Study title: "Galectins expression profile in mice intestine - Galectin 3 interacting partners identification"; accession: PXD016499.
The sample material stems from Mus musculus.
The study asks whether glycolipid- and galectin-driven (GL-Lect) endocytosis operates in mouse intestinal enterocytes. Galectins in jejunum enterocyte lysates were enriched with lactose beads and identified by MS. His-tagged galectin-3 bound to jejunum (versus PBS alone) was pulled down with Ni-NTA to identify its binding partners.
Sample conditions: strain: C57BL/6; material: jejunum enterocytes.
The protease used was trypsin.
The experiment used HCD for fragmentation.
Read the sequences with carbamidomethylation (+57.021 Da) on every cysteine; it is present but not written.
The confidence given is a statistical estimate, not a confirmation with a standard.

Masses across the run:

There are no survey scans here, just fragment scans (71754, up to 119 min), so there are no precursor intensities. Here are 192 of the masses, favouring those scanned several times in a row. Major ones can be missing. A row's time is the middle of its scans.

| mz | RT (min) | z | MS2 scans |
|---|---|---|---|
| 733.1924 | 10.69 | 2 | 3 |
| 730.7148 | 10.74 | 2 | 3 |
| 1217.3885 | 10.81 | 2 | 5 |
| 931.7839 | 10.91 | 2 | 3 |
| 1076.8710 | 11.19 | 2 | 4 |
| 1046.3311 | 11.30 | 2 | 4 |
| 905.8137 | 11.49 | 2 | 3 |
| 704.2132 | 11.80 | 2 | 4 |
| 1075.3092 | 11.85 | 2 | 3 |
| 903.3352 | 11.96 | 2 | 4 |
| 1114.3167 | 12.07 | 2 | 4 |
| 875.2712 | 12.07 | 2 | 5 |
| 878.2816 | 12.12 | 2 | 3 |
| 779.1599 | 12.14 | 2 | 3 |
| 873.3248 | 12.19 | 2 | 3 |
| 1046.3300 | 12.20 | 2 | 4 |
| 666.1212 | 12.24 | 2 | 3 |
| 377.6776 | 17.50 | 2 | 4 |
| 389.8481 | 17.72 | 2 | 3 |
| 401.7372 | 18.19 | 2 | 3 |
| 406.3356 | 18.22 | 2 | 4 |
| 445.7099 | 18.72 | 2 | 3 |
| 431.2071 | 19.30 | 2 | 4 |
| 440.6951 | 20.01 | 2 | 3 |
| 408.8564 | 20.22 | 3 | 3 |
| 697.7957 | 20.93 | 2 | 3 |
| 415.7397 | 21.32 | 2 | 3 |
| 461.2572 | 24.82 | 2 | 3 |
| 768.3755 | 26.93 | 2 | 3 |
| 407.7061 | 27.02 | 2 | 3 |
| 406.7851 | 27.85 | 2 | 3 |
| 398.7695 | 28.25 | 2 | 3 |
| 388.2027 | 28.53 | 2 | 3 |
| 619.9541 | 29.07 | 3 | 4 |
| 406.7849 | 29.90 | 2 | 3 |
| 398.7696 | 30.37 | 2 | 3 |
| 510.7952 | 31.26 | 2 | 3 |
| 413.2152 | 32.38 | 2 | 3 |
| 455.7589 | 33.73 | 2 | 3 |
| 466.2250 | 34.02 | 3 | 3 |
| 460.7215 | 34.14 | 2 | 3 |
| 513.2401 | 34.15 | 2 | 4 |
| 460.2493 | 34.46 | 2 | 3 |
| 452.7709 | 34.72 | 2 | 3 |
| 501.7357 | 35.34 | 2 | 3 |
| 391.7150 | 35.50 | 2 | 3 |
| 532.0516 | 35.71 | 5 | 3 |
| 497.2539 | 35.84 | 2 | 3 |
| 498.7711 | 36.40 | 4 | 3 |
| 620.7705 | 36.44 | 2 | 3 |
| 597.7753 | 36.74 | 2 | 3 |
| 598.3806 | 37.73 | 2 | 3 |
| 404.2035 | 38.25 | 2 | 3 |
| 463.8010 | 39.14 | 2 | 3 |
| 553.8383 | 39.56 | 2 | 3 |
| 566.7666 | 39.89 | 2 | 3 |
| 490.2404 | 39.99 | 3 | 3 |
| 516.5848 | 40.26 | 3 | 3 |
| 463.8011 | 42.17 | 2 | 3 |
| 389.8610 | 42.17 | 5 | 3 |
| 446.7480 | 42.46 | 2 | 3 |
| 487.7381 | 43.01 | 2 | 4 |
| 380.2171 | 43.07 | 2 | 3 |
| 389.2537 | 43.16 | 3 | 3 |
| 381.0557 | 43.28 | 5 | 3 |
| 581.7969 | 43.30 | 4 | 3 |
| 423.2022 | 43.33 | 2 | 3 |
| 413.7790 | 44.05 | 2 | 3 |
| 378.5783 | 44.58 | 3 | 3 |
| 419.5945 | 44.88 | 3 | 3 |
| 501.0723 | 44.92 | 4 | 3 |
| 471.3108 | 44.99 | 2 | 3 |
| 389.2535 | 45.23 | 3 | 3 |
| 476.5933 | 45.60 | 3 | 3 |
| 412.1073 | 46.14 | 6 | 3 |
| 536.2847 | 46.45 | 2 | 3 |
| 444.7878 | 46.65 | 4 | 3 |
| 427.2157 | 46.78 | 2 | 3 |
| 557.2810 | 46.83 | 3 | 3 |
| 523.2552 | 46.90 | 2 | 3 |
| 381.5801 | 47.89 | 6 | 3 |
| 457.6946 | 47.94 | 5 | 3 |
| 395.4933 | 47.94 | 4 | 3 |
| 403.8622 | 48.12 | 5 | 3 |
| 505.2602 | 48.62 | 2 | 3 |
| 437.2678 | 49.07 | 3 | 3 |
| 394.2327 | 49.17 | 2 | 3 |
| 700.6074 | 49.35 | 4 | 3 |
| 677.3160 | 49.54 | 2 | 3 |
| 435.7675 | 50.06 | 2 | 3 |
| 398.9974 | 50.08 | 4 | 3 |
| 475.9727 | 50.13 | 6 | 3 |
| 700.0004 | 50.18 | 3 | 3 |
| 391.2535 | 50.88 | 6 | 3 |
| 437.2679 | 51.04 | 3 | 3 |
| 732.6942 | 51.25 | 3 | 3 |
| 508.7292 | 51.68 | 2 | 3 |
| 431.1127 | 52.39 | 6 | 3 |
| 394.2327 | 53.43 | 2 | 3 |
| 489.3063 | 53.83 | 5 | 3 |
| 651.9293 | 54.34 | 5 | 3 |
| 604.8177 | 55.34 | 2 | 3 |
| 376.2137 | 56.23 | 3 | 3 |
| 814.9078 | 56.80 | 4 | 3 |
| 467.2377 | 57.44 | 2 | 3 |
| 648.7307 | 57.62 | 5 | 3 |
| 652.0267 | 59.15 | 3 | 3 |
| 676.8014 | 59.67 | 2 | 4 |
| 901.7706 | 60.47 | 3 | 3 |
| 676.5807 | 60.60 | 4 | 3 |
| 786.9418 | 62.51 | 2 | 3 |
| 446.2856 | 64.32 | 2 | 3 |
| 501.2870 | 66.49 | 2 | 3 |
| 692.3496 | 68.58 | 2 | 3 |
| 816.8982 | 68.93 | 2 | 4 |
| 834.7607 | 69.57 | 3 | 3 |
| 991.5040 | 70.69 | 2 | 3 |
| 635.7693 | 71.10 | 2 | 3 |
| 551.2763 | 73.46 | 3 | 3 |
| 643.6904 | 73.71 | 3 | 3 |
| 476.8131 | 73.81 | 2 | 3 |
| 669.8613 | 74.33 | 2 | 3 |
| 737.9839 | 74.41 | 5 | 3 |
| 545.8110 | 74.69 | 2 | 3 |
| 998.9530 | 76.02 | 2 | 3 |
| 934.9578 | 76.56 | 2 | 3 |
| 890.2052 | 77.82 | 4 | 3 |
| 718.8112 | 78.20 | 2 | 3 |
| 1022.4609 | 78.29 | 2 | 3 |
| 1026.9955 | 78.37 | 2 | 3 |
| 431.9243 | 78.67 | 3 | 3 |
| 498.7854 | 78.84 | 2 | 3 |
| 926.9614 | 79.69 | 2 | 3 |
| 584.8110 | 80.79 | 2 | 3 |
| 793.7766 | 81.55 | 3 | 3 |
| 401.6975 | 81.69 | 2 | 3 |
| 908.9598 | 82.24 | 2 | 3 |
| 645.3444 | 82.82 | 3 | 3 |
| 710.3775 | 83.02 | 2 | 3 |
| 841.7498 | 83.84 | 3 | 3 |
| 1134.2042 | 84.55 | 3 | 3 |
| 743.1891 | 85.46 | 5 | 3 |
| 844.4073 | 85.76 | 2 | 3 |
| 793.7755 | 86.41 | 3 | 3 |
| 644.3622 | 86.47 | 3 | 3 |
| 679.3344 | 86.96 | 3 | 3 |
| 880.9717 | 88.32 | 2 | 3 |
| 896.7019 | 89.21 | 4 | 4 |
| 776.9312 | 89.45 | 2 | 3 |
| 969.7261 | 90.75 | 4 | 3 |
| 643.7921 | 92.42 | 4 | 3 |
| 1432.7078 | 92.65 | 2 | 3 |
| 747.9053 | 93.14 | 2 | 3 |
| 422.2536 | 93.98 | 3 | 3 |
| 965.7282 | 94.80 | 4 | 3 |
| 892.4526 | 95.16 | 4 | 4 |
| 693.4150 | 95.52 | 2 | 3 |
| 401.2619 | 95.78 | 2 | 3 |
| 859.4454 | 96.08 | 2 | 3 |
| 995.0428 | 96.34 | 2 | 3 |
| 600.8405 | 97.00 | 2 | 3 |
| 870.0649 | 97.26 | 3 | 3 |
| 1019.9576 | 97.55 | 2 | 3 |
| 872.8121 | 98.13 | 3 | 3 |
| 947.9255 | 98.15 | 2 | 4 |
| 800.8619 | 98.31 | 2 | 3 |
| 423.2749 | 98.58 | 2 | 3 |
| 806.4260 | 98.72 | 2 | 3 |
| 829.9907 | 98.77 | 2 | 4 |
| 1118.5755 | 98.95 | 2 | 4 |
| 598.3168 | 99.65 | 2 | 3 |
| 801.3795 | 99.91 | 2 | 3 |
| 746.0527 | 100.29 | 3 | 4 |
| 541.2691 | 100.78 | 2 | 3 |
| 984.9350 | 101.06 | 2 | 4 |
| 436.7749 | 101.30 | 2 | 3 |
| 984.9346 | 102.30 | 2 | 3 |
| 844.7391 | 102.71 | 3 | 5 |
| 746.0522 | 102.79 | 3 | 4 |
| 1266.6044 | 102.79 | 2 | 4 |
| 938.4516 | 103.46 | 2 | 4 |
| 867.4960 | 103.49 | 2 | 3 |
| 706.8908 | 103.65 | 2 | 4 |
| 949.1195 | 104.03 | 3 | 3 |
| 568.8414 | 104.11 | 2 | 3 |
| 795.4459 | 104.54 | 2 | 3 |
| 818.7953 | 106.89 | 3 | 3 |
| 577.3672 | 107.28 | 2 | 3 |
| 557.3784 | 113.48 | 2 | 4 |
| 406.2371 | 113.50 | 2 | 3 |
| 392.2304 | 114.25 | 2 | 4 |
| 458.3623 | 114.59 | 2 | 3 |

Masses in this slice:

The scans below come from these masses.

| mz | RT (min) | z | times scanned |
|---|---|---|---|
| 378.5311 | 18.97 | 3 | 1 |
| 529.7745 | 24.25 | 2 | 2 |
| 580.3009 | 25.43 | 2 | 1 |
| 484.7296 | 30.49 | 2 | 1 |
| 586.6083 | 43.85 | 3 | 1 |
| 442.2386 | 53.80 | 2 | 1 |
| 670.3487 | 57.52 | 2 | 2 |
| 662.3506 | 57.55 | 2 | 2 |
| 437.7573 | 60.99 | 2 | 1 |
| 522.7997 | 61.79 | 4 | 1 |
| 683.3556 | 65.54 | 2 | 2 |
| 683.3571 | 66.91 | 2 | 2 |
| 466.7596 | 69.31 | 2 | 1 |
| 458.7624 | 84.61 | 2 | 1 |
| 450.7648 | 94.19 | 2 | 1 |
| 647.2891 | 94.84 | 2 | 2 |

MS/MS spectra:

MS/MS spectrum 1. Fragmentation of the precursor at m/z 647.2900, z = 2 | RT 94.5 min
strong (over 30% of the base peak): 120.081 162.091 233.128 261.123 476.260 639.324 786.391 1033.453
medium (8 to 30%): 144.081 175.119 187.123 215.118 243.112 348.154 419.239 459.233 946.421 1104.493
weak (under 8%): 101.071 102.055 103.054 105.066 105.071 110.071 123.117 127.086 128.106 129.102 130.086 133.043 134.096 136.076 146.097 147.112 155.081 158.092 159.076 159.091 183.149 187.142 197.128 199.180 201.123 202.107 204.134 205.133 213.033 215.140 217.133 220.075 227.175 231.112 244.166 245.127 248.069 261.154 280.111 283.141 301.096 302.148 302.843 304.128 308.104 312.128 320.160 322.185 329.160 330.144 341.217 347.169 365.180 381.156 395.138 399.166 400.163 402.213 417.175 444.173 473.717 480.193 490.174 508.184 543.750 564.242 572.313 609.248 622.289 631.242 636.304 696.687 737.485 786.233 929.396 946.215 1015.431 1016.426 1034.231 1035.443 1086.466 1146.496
Fragment ions:
m/z 175.119: y1
m/z 322.185: y2
m/z 419.239: y3
m/z 476.260: y4
m/z 639.324: y5
m/z 786.391: y6
m/z 946.421: y7
m/z 473.717: y7²⁺
m/z 1033.453: y8
m/z 1104.493: y9
m/z 261.123: b2
m/z 348.154: b3
m/z 508.184: b4
m/z 158.092: y1-NH3
m/z 402.213: y3-NH3
m/z 459.233: y4-NH3
m/z 929.396: y7-NH3
m/z 1016.426: y8-NH3
m/z 243.112: b2-H2O
m/z 330.144: b3-H2O
m/z 490.174: b4-H2O
m/z 162.091: a1
m/z 233.128: a2
m/z 480.193: a4
m/z 127.086: internal GP-CO
m/z 155.081: internal GP
m/z 159.076: internal AS
m/z 217.133: internal PF-CO
m/z 220.075: internal SC-CO
m/z 245.127: internal PF
m/z 248.069: internal SC
m/z 280.111: internal CF-CO
m/z 302.148: internal GPF
m/z 308.104: internal CF
m/z 395.138: internal SCF
m/z 120.081: F immonium
m/z 133.043: C(cam) immonium
m/z 136.076: Y immonium
Peptide candidates:
#1 (+42.01)-FASCFYGPFR	very likely, 85%

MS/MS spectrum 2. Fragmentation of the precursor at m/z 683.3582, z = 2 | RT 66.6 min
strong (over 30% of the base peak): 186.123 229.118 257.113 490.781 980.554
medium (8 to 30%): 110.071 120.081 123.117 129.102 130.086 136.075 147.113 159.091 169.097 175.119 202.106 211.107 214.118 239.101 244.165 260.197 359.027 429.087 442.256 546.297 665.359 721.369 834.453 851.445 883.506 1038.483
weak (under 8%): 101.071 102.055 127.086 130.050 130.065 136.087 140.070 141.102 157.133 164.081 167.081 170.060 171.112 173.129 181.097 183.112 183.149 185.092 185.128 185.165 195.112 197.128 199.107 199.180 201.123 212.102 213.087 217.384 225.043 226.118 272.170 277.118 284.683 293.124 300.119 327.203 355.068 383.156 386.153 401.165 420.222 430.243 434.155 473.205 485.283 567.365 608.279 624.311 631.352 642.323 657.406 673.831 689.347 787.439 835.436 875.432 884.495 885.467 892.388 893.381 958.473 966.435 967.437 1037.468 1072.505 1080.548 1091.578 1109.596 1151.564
Fragment ions:
m/z 147.113: y1
m/z 260.197: y2
m/z 657.406: y5
m/z 883.506: y7
m/z 442.256: y7²⁺
m/z 980.554: y8
m/z 490.781: y8²⁺
m/z 1109.596: y9
m/z 257.113: b2
m/z 386.153: b3
m/z 129.102: y1-H2O
m/z 130.086: y1-NH3
m/z 1091.578: y9-H2O
m/z 546.297: y9-H2O²⁺
m/z 239.101: b2-H2O
m/z 130.050: a1
m/z 229.118: a2
m/z 195.112: internal PP
m/z 608.279: internal PPEHF
m/z 624.311: internal PEHFI
m/z 721.369: internal PPEHFI
m/z 102.055: E immonium
m/z 110.071: H immonium
m/z 120.081: F immonium
Peptide candidates:
#1 (+42.01)-DVEPPEHFILK	toss-up, 55%

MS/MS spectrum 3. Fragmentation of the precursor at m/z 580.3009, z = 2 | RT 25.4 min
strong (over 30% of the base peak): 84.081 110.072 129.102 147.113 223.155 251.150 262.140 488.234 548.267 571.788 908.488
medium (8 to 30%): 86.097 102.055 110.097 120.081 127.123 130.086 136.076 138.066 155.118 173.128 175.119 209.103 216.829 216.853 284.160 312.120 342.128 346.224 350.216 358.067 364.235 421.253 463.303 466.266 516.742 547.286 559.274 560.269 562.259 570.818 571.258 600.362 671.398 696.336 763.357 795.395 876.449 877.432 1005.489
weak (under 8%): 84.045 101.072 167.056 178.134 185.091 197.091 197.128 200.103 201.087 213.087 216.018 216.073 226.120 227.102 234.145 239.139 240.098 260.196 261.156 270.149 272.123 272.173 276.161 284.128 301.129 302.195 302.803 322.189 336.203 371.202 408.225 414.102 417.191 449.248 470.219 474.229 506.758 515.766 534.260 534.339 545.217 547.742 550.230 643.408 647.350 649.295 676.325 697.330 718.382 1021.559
Fragment ions:
m/z 175.119: y1
m/z 276.161: y2
m/z 547.286: y5
m/z 676.325: y6
m/z 763.357: y7
m/z 876.449: y8
m/z 1005.489: y9
m/z 155.118: b1
m/z 284.160: b2
m/z 466.266: b4-H2O
m/z 127.123: a1
m/z 571.788: precursor-NH3²⁺
m/z 84.045: E-H2O immonium
m/z 84.081: K-NH3 immonium
m/z 86.097: L/I immonium
m/z 102.055: E immonium
Peptide candidates:
#1 (+26.02)-KELSEPSSTR	long shot, 35%

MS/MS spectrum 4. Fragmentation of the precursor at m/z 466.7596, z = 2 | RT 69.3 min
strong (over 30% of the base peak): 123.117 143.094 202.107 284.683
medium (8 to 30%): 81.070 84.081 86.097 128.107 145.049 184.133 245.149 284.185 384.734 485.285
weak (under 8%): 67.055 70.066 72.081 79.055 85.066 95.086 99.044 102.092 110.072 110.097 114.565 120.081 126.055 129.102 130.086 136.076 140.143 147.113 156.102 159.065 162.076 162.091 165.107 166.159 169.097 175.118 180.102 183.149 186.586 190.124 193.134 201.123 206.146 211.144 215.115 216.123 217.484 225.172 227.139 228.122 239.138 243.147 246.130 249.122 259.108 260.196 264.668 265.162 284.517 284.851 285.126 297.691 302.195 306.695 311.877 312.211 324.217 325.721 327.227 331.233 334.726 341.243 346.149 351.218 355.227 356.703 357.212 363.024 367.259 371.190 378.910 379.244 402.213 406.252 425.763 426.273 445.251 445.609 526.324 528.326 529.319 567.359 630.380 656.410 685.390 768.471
Fragment ions:
m/z 147.113: y1
m/z 260.196: y2
m/z 331.233: y3
m/z 630.380: y6
m/z 156.102: b1
m/z 129.102: y1-H2O
m/z 130.086: y1-NH3
m/z 239.138: b2-CH4SO
m/z 285.126: b2-H2O
m/z 128.107: a1
m/z 84.081: K-NH3 immonium
m/z 86.097: L/I immonium
Peptide candidates:
#1 (+42.01)-LM(+15.99)GLEALK	toss-up, 40%

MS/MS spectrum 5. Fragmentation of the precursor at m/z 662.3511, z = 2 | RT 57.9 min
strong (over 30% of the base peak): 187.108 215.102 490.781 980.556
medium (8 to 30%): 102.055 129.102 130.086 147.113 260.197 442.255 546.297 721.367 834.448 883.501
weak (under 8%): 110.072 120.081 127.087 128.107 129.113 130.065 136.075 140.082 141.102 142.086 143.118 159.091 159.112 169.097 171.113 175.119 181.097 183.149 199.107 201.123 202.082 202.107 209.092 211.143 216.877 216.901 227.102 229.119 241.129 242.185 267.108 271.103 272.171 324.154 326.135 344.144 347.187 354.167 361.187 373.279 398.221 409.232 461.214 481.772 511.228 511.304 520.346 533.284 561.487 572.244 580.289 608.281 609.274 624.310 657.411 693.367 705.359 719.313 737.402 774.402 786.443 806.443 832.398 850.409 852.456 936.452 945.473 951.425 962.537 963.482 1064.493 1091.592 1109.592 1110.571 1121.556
Fragment ions:
m/z 147.113: y1
m/z 260.197: y2
m/z 373.279: y3
m/z 520.346: y4
m/z 657.411: y5
m/z 786.443: y6
m/z 883.501: y7
m/z 442.255: y7²⁺
m/z 980.556: y8
m/z 490.781: y8²⁺
m/z 1109.592: y9
m/z 215.102: b2
m/z 344.144: b3
m/z 951.425: b8
m/z 1064.493: b9
m/z 129.102: y1-H2O
m/z 130.086: y1-NH3
m/z 242.185: y2-H2O
m/z 962.537: y8-H2O
m/z 481.772: y8-H2O²⁺
m/z 1091.592: y9-H2O
m/z 546.297: y9-H2O²⁺
m/z 326.135: b3-H2O
m/z 580.289: b10-H2O²⁺
m/z 187.108: a2
m/z 199.107: internal EP-CO
m/z 201.123: internal VE-CO
m/z 209.092: internal EP-H2O
m/z 227.102: internal EP
m/z 229.119: internal VE
m/z 267.108: internal EH
m/z 324.154: internal EPP
m/z 398.221: internal HFI
m/z 461.214: internal PPEH
m/z 511.228: internal PEHF
m/z 511.304: internal HFIL
m/z 608.281: internal PPEHF
m/z 624.310: internal PEHFI
m/z 721.367: internal PPEHFI
m/z 102.055: E immonium
m/z 110.072: H immonium
m/z 120.081: F immonium
Peptide candidates:
#1 DVEPPEHFILK	near certain, 99%

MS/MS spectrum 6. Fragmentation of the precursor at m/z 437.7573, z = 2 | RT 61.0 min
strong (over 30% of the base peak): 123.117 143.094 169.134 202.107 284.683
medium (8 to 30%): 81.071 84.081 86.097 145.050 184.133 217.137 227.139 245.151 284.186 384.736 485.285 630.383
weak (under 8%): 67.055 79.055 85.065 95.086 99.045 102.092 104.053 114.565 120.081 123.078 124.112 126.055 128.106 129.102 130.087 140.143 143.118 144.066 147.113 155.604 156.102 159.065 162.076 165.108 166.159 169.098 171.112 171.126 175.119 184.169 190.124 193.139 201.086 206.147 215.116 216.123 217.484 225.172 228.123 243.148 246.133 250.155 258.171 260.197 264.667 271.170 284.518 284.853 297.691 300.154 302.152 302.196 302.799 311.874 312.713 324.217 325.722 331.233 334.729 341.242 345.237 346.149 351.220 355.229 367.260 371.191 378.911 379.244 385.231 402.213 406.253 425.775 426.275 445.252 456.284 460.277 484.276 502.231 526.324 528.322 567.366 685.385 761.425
Fragment ions:
m/z 147.113: y1
m/z 260.197: y2
m/z 331.233: y3
m/z 460.277: y4
m/z 630.383: y6
m/z 761.425: y7
m/z 302.152: b3
m/z 129.102: y1-H2O
m/z 130.087: y1-NH3
m/z 217.137: a2
m/z 84.081: K-NH3 immonium
m/z 86.097: L/I immonium
m/z 104.053: M immonium
Peptide candidates:
#1 LMGLEALK	very likely, 90%

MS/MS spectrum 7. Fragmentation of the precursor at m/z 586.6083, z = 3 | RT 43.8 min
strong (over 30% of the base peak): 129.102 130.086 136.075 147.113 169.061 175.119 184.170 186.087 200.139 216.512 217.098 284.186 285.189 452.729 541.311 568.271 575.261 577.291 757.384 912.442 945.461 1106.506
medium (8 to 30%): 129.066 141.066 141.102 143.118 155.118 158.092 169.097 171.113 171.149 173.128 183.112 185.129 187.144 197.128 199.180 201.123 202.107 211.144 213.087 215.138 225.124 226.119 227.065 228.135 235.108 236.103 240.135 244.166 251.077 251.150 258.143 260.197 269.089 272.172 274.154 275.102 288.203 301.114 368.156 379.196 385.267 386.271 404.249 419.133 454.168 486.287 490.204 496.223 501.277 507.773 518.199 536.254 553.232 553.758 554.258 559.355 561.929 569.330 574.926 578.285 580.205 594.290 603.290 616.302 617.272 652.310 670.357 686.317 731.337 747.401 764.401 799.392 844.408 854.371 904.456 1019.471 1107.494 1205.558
Fragment ions:
m/z 147.113: y1
m/z 260.197: y2
m/z 404.249: y4
m/z 541.311: y5
m/z 670.357: y6
m/z 757.384: y7
m/z 379.196: y7²⁺
m/z 904.456: y8
m/z 452.729: y8²⁺
m/z 1019.471: y9
m/z 1106.506: y10
m/z 553.758: y10²⁺
m/z 1205.558: y11
m/z 603.290: y11²⁺
m/z 186.087: b2
m/z 301.114: b3
m/z 454.168: b4
m/z 553.232: b5
m/z 652.310: b6
m/z 854.371: b8
m/z 129.102: y1-H2O
m/z 130.086: y1-NH3
m/z 594.290: y11-H2O²⁺
m/z 169.061: b2-NH3
m/z 158.092: a2
m/z 240.135: internal GSL-H2O
m/z 258.143: internal GSL
m/z 368.156: internal DH(+15.99)V
m/z 554.258: y10²⁺ isotope
Peptide candidates:
#1 GQDH(+15.99)VVSDFSEHGSLK	very likely, 90%

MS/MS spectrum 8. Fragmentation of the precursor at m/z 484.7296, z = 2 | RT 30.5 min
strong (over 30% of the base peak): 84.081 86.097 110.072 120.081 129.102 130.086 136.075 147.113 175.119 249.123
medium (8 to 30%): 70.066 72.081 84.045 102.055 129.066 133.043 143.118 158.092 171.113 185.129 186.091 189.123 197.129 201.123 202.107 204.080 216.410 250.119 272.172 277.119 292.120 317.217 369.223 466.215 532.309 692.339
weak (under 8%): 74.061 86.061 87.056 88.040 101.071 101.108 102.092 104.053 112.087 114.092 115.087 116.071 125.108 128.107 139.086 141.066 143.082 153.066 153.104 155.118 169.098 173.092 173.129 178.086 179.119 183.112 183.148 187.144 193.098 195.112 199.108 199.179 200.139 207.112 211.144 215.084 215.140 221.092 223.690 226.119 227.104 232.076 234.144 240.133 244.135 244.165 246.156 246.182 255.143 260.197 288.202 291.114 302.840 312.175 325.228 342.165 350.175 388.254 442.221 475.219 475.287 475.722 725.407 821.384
Fragment ions:
m/z 147.113: y1
m/z 260.197: y2
m/z 317.217: y3
m/z 388.254: y4
m/z 475.287: y5
m/z 532.309: y6
m/z 692.339: y7
m/z 821.384: y8
m/z 277.119: b2
m/z 129.102: y1-H2O
m/z 130.086: y1-NH3
m/z 249.123: a2
m/z 475.722: precursor-H2O²⁺
m/z 84.045: E-H2O immonium
m/z 84.081: K-NH3 immonium
m/z 86.097: L/I immonium
m/z 101.108: K immonium
m/z 102.055: E immonium
m/z 120.081: F immonium
m/z 133.043: C(cam) immonium
Peptide candidates:
#1 FECGSAGLK	near certain, 99%

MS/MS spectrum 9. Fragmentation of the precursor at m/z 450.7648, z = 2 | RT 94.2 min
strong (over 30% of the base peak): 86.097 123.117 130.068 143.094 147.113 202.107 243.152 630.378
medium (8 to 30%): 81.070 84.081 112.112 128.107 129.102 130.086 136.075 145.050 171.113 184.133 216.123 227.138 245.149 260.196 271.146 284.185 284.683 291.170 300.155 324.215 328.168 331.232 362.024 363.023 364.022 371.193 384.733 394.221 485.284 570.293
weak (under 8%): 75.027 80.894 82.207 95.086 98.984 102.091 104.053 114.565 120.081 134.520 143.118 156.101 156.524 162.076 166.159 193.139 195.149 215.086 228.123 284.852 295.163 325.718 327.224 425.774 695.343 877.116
Relative to scan 6, this peptide measures about 26.01 Da heavier. Recurring here: scan 6's y1, y2, y3 and y6. Shifted by that mass: scan 6's b3 to 328.168.
Fragment ions:
m/z 147.113: y1
m/z 260.196: y2
m/z 331.232: y3
m/z 630.378: y6
m/z 271.146: b2
m/z 328.168: b3
m/z 570.293: b5
m/z 129.102: y1-H2O
m/z 130.086: y1-NH3
m/z 112.112: a1
m/z 243.152: a2
m/z 300.155: internal GLE
m/z 371.193: internal GLEA
m/z 84.081: K-NH3 immonium
m/z 86.097: L/I immonium
m/z 104.053: M immonium
Peptide candidates:
#1 (+26.02)-LMGLEALK	likely, 80%

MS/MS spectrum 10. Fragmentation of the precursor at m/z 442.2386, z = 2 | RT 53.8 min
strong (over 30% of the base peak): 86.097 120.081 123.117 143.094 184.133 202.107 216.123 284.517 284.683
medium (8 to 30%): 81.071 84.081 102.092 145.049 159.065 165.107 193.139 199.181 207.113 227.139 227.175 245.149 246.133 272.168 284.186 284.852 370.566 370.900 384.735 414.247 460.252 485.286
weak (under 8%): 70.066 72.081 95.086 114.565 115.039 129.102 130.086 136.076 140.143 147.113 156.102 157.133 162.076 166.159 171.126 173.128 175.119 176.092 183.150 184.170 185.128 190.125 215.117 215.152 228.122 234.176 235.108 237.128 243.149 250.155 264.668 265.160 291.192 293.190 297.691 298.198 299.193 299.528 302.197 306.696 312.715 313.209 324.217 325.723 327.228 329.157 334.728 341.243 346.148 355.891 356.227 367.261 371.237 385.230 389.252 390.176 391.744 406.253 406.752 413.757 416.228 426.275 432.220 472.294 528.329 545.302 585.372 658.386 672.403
Fragment ions:
m/z 175.119: y1
m/z 389.252: y3
m/z 235.108: b2
m/z 371.237: y3-H2O
m/z 585.372: y5-CH4SO
m/z 672.403: y6-CH4SO
m/z 207.113: a2
m/z 86.097: L/I immonium
m/z 120.081: F immonium
Peptide candidates:
#1 FSLM(+15.99)TLR	toss-up, 40%
#2 FSIM(+15.99)TLR	toss-up, 40%
These differ only by I and L, which have the same mass.

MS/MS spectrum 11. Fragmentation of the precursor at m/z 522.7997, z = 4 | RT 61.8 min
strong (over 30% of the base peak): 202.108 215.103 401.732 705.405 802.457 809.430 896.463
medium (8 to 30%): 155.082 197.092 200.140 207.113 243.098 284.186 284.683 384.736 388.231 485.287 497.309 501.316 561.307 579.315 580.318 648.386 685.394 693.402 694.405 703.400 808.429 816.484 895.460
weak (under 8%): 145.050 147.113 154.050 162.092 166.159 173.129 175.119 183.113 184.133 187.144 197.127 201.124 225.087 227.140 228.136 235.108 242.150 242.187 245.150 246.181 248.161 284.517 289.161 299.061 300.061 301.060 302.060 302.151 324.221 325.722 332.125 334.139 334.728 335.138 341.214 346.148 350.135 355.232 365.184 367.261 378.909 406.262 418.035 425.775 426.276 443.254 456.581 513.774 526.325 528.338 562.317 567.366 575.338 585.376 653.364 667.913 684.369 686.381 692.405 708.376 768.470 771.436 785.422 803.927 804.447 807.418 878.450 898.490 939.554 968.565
Fragment ions:
m/z 147.113: y1
m/z 365.184: y3
m/z 561.307: y5
m/z 708.376: y6
m/z 242.150: b2
m/z 355.232: b3
m/z 341.214: b6²⁺
m/z 768.470: b7
m/z 384.736: b7²⁺
m/z 575.338: b15³⁺
m/z 200.140: y2-H2O
m/z 201.124: y2-NH3
m/z 497.309: y5-CH4SO
Peptide candidates:
#1 IQLKPTSIEKEIFPVM(+15.99)AK	very likely, 90%

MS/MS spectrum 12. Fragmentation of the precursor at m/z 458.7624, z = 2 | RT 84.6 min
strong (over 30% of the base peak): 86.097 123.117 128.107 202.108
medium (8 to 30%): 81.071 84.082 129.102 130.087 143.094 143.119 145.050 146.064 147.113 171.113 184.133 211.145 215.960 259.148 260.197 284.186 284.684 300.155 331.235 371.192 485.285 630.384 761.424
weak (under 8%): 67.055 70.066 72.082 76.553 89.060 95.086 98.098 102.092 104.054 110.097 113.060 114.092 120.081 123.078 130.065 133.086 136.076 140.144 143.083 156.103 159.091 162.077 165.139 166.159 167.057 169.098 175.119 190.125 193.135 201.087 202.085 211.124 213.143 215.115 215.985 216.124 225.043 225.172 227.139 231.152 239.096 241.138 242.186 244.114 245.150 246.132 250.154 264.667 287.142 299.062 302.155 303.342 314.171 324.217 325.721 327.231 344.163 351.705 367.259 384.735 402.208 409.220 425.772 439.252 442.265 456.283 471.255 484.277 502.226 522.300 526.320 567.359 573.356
Compared with scan 6, the neutral mass is about 42.01 Da heavier. Shared peaks include scan 6's y1, y2, y3, y6 and y7. Shifted by that mass: that scan's b3 to 344.163.
Fragment ions:
m/z 147.113: y1
m/z 260.197: y2
m/z 331.235: y3
m/z 573.356: y5
m/z 630.384: y6
m/z 761.424: y7
m/z 156.103: b1
m/z 287.142: b2
m/z 344.163: b3
m/z 129.102: y1-H2O
m/z 130.087: y1-NH3
m/z 242.186: y2-H2O
m/z 442.265: y4-H2O
m/z 128.107: a1
m/z 259.148: a2
m/z 300.155: internal GLE
m/z 302.155: internal MGL
m/z 314.171: internal LEA
m/z 371.192: internal GLEA
m/z 84.082: K-NH3 immonium
m/z 86.097: L/I immonium
m/z 104.054: M immonium
Peptide candidates:
#1 (+42.01)-LMGLEALK	very likely, 90%

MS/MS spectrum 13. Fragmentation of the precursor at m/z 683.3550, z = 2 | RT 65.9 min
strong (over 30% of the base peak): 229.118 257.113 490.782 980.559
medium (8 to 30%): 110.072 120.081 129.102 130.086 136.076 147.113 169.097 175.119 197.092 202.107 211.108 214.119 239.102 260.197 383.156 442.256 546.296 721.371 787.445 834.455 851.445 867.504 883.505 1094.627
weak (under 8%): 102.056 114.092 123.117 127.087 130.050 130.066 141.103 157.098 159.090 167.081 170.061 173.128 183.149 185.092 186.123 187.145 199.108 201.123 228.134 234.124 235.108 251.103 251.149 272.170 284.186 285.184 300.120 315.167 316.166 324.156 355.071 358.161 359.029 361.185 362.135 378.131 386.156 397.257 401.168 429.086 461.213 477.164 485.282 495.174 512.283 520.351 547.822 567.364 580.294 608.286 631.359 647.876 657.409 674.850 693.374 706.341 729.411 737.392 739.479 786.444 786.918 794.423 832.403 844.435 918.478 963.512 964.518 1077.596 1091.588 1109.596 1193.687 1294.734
Fragment ions:
m/z 147.113: y1
m/z 260.197: y2
m/z 520.351: y4
m/z 657.409: y5
m/z 786.444: y6
m/z 883.505: y7
m/z 442.256: y7²⁺
m/z 980.559: y8
m/z 490.782: y8²⁺
m/z 1109.596: y9
m/z 257.113: b2
m/z 386.156: b3
m/z 129.102: y1-H2O
m/z 130.086: y1-NH3
m/z 1091.588: y9-H2O
m/z 546.296: y9-H2O²⁺
m/z 239.102: b2-H2O
m/z 130.050: a1
m/z 229.118: a2
m/z 358.161: a3
m/z 674.850: precursor-NH3²⁺
m/z 324.156: internal EPP
m/z 461.213: internal PPEH
m/z 608.286: internal PPEHF
m/z 721.371: internal PPEHFI
m/z 102.056: E immonium
m/z 110.072: H immonium
m/z 120.081: F immonium
Peptide candidates:
#1 (+42.01)-DVEPPEHFILK	toss-up, 45%

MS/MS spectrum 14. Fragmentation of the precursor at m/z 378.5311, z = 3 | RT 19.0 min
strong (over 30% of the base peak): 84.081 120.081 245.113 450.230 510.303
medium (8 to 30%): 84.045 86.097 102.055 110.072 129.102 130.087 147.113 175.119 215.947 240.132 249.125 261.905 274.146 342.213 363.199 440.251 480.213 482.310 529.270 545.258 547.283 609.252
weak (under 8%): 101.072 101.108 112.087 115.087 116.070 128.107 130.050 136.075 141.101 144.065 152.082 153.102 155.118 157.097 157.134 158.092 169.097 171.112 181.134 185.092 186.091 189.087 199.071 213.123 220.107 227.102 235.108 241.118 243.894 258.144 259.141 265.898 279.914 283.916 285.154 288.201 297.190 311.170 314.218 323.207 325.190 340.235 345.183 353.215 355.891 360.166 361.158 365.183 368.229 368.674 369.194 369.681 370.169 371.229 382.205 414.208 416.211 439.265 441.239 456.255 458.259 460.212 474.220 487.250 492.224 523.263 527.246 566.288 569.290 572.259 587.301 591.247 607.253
Fragment ions:
m/z 175.119: y1
m/z 363.199: y3
m/z 450.230: y4
m/z 547.283: y5
m/z 274.146: y5²⁺
m/z 258.144: b2
m/z 371.229: b3
m/z 458.259: b4
m/z 587.301: b5
m/z 158.092: y1-NH3
m/z 259.141: y2-NH3
m/z 529.270: y5-H2O
m/z 240.132: b2-H2O
m/z 241.118: b2-NH3
m/z 353.215: b3-H2O
m/z 440.251: b4-H2O
m/z 441.239: b4-NH3
m/z 569.290: b5-H2O
m/z 285.154: b5-H2O²⁺
m/z 101.108: a1
m/z 84.045: E-H2O immonium
m/z 84.081: K-NH3 immonium
m/z 86.097: L/I immonium
m/z 102.055: E immonium
m/z 112.087: R-NH3 immonium
Peptide candidates:
#1 KELSEPSSTR	near certain, 99%

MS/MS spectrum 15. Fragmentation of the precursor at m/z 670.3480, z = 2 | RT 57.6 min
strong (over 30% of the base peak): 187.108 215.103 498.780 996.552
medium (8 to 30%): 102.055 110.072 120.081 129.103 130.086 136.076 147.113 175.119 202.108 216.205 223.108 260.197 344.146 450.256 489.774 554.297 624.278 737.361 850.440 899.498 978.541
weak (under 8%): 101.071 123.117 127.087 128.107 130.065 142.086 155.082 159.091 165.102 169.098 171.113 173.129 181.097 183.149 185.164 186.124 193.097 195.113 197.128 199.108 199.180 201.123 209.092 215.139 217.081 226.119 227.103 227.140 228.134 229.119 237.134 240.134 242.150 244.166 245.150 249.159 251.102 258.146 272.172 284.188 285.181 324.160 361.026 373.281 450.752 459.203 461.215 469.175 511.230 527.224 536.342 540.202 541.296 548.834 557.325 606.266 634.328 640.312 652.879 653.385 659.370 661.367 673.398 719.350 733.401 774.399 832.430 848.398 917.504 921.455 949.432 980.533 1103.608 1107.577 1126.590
Compared with scan 5, the neutral mass is about 15.99 Da heavier. The peaks in common include that scan's b2, b3, y1, y2 and y3. Moved by the same mass, divided by the ion's charge: that scan's y5 to 673.398, y7 to 899.498, y7²⁺ to 450.256, y8 to 996.552, y8²⁺ to 498.780.
Fragment ions:
m/z 147.113: y1
m/z 260.197: y2
m/z 373.281: y3
m/z 673.398: y5
m/z 899.498: y7
m/z 450.256: y7²⁺
m/z 996.552: y8
m/z 498.780: y8²⁺
m/z 215.103: b2
m/z 344.146: b3
m/z 129.103: y1-H2O
m/z 130.086: y1-NH3
m/z 978.541: y8-H2O
m/z 489.774: y8-H2O²⁺
m/z 1107.577: y9-H2O
m/z 554.297: y9-H2O²⁺
m/z 187.108: a2
m/z 195.113: internal PP
m/z 199.108: internal EP-CO
m/z 201.123: internal VE-CO
m/z 209.092: internal EP-H2O
m/z 227.103: internal EP
m/z 229.119: internal VE
m/z 527.224: internal PEH(+15.99)F
m/z 624.278: internal PPEH(+15.99)F
m/z 640.312: internal PEH(+15.99)FI
m/z 737.361: internal PPEH(+15.99)FI
m/z 102.055: E immonium
m/z 110.072: H immonium
m/z 120.081: F immonium
Peptide candidates:
#1 DVEPPEH(+15.99)FILK	toss-up, 60%

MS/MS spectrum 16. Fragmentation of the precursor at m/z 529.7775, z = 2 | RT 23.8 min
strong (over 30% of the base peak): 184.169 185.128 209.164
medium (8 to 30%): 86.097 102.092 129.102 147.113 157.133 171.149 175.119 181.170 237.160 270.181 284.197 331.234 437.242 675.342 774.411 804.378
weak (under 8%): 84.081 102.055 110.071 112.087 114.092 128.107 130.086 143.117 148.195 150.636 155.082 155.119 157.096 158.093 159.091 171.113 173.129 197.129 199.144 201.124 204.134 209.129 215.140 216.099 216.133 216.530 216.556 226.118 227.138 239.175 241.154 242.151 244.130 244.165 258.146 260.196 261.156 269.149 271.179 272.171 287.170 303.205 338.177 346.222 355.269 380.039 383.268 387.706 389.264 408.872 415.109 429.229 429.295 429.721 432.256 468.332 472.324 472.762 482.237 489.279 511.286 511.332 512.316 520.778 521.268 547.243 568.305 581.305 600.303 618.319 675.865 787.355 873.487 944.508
Fragment ions: -
Peptide candidates: no reliable match

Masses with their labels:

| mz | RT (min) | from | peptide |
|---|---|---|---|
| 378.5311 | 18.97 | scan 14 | KELSEPSSTR |
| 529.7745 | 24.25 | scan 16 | unassigned |
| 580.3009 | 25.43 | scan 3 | (+26.02)-KELSEPSSTR (only a guess) |
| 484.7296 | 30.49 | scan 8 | FECGSAGLK |
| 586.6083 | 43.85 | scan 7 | GQDH(+15.99)VVSDFSEHGSLK |
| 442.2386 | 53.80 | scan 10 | FSLM(+15.99)TLR (I or L uncertain) |
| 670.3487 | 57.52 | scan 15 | DVEPPEH(+15.99)FILK (uncertain) |
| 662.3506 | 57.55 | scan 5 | DVEPPEHFILK |
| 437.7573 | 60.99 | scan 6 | LMGLEALK |
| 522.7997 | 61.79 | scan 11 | IQLKPTSIEKEIFPVM(+15.99)AK |
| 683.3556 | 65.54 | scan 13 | (+42.01)-DVEPPEHFILK (only a guess) |
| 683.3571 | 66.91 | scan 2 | (+42.01)-DVEPPEHFILK (uncertain) |
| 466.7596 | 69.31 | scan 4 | (+42.01)-LM(+15.99)GLEALK (only a guess) |
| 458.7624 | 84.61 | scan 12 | (+42.01)-LMGLEALK |
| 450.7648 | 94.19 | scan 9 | (+26.02)-LMGLEALK (uncertain) |
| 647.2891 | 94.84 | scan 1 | (+42.01)-FASCFYGPFR |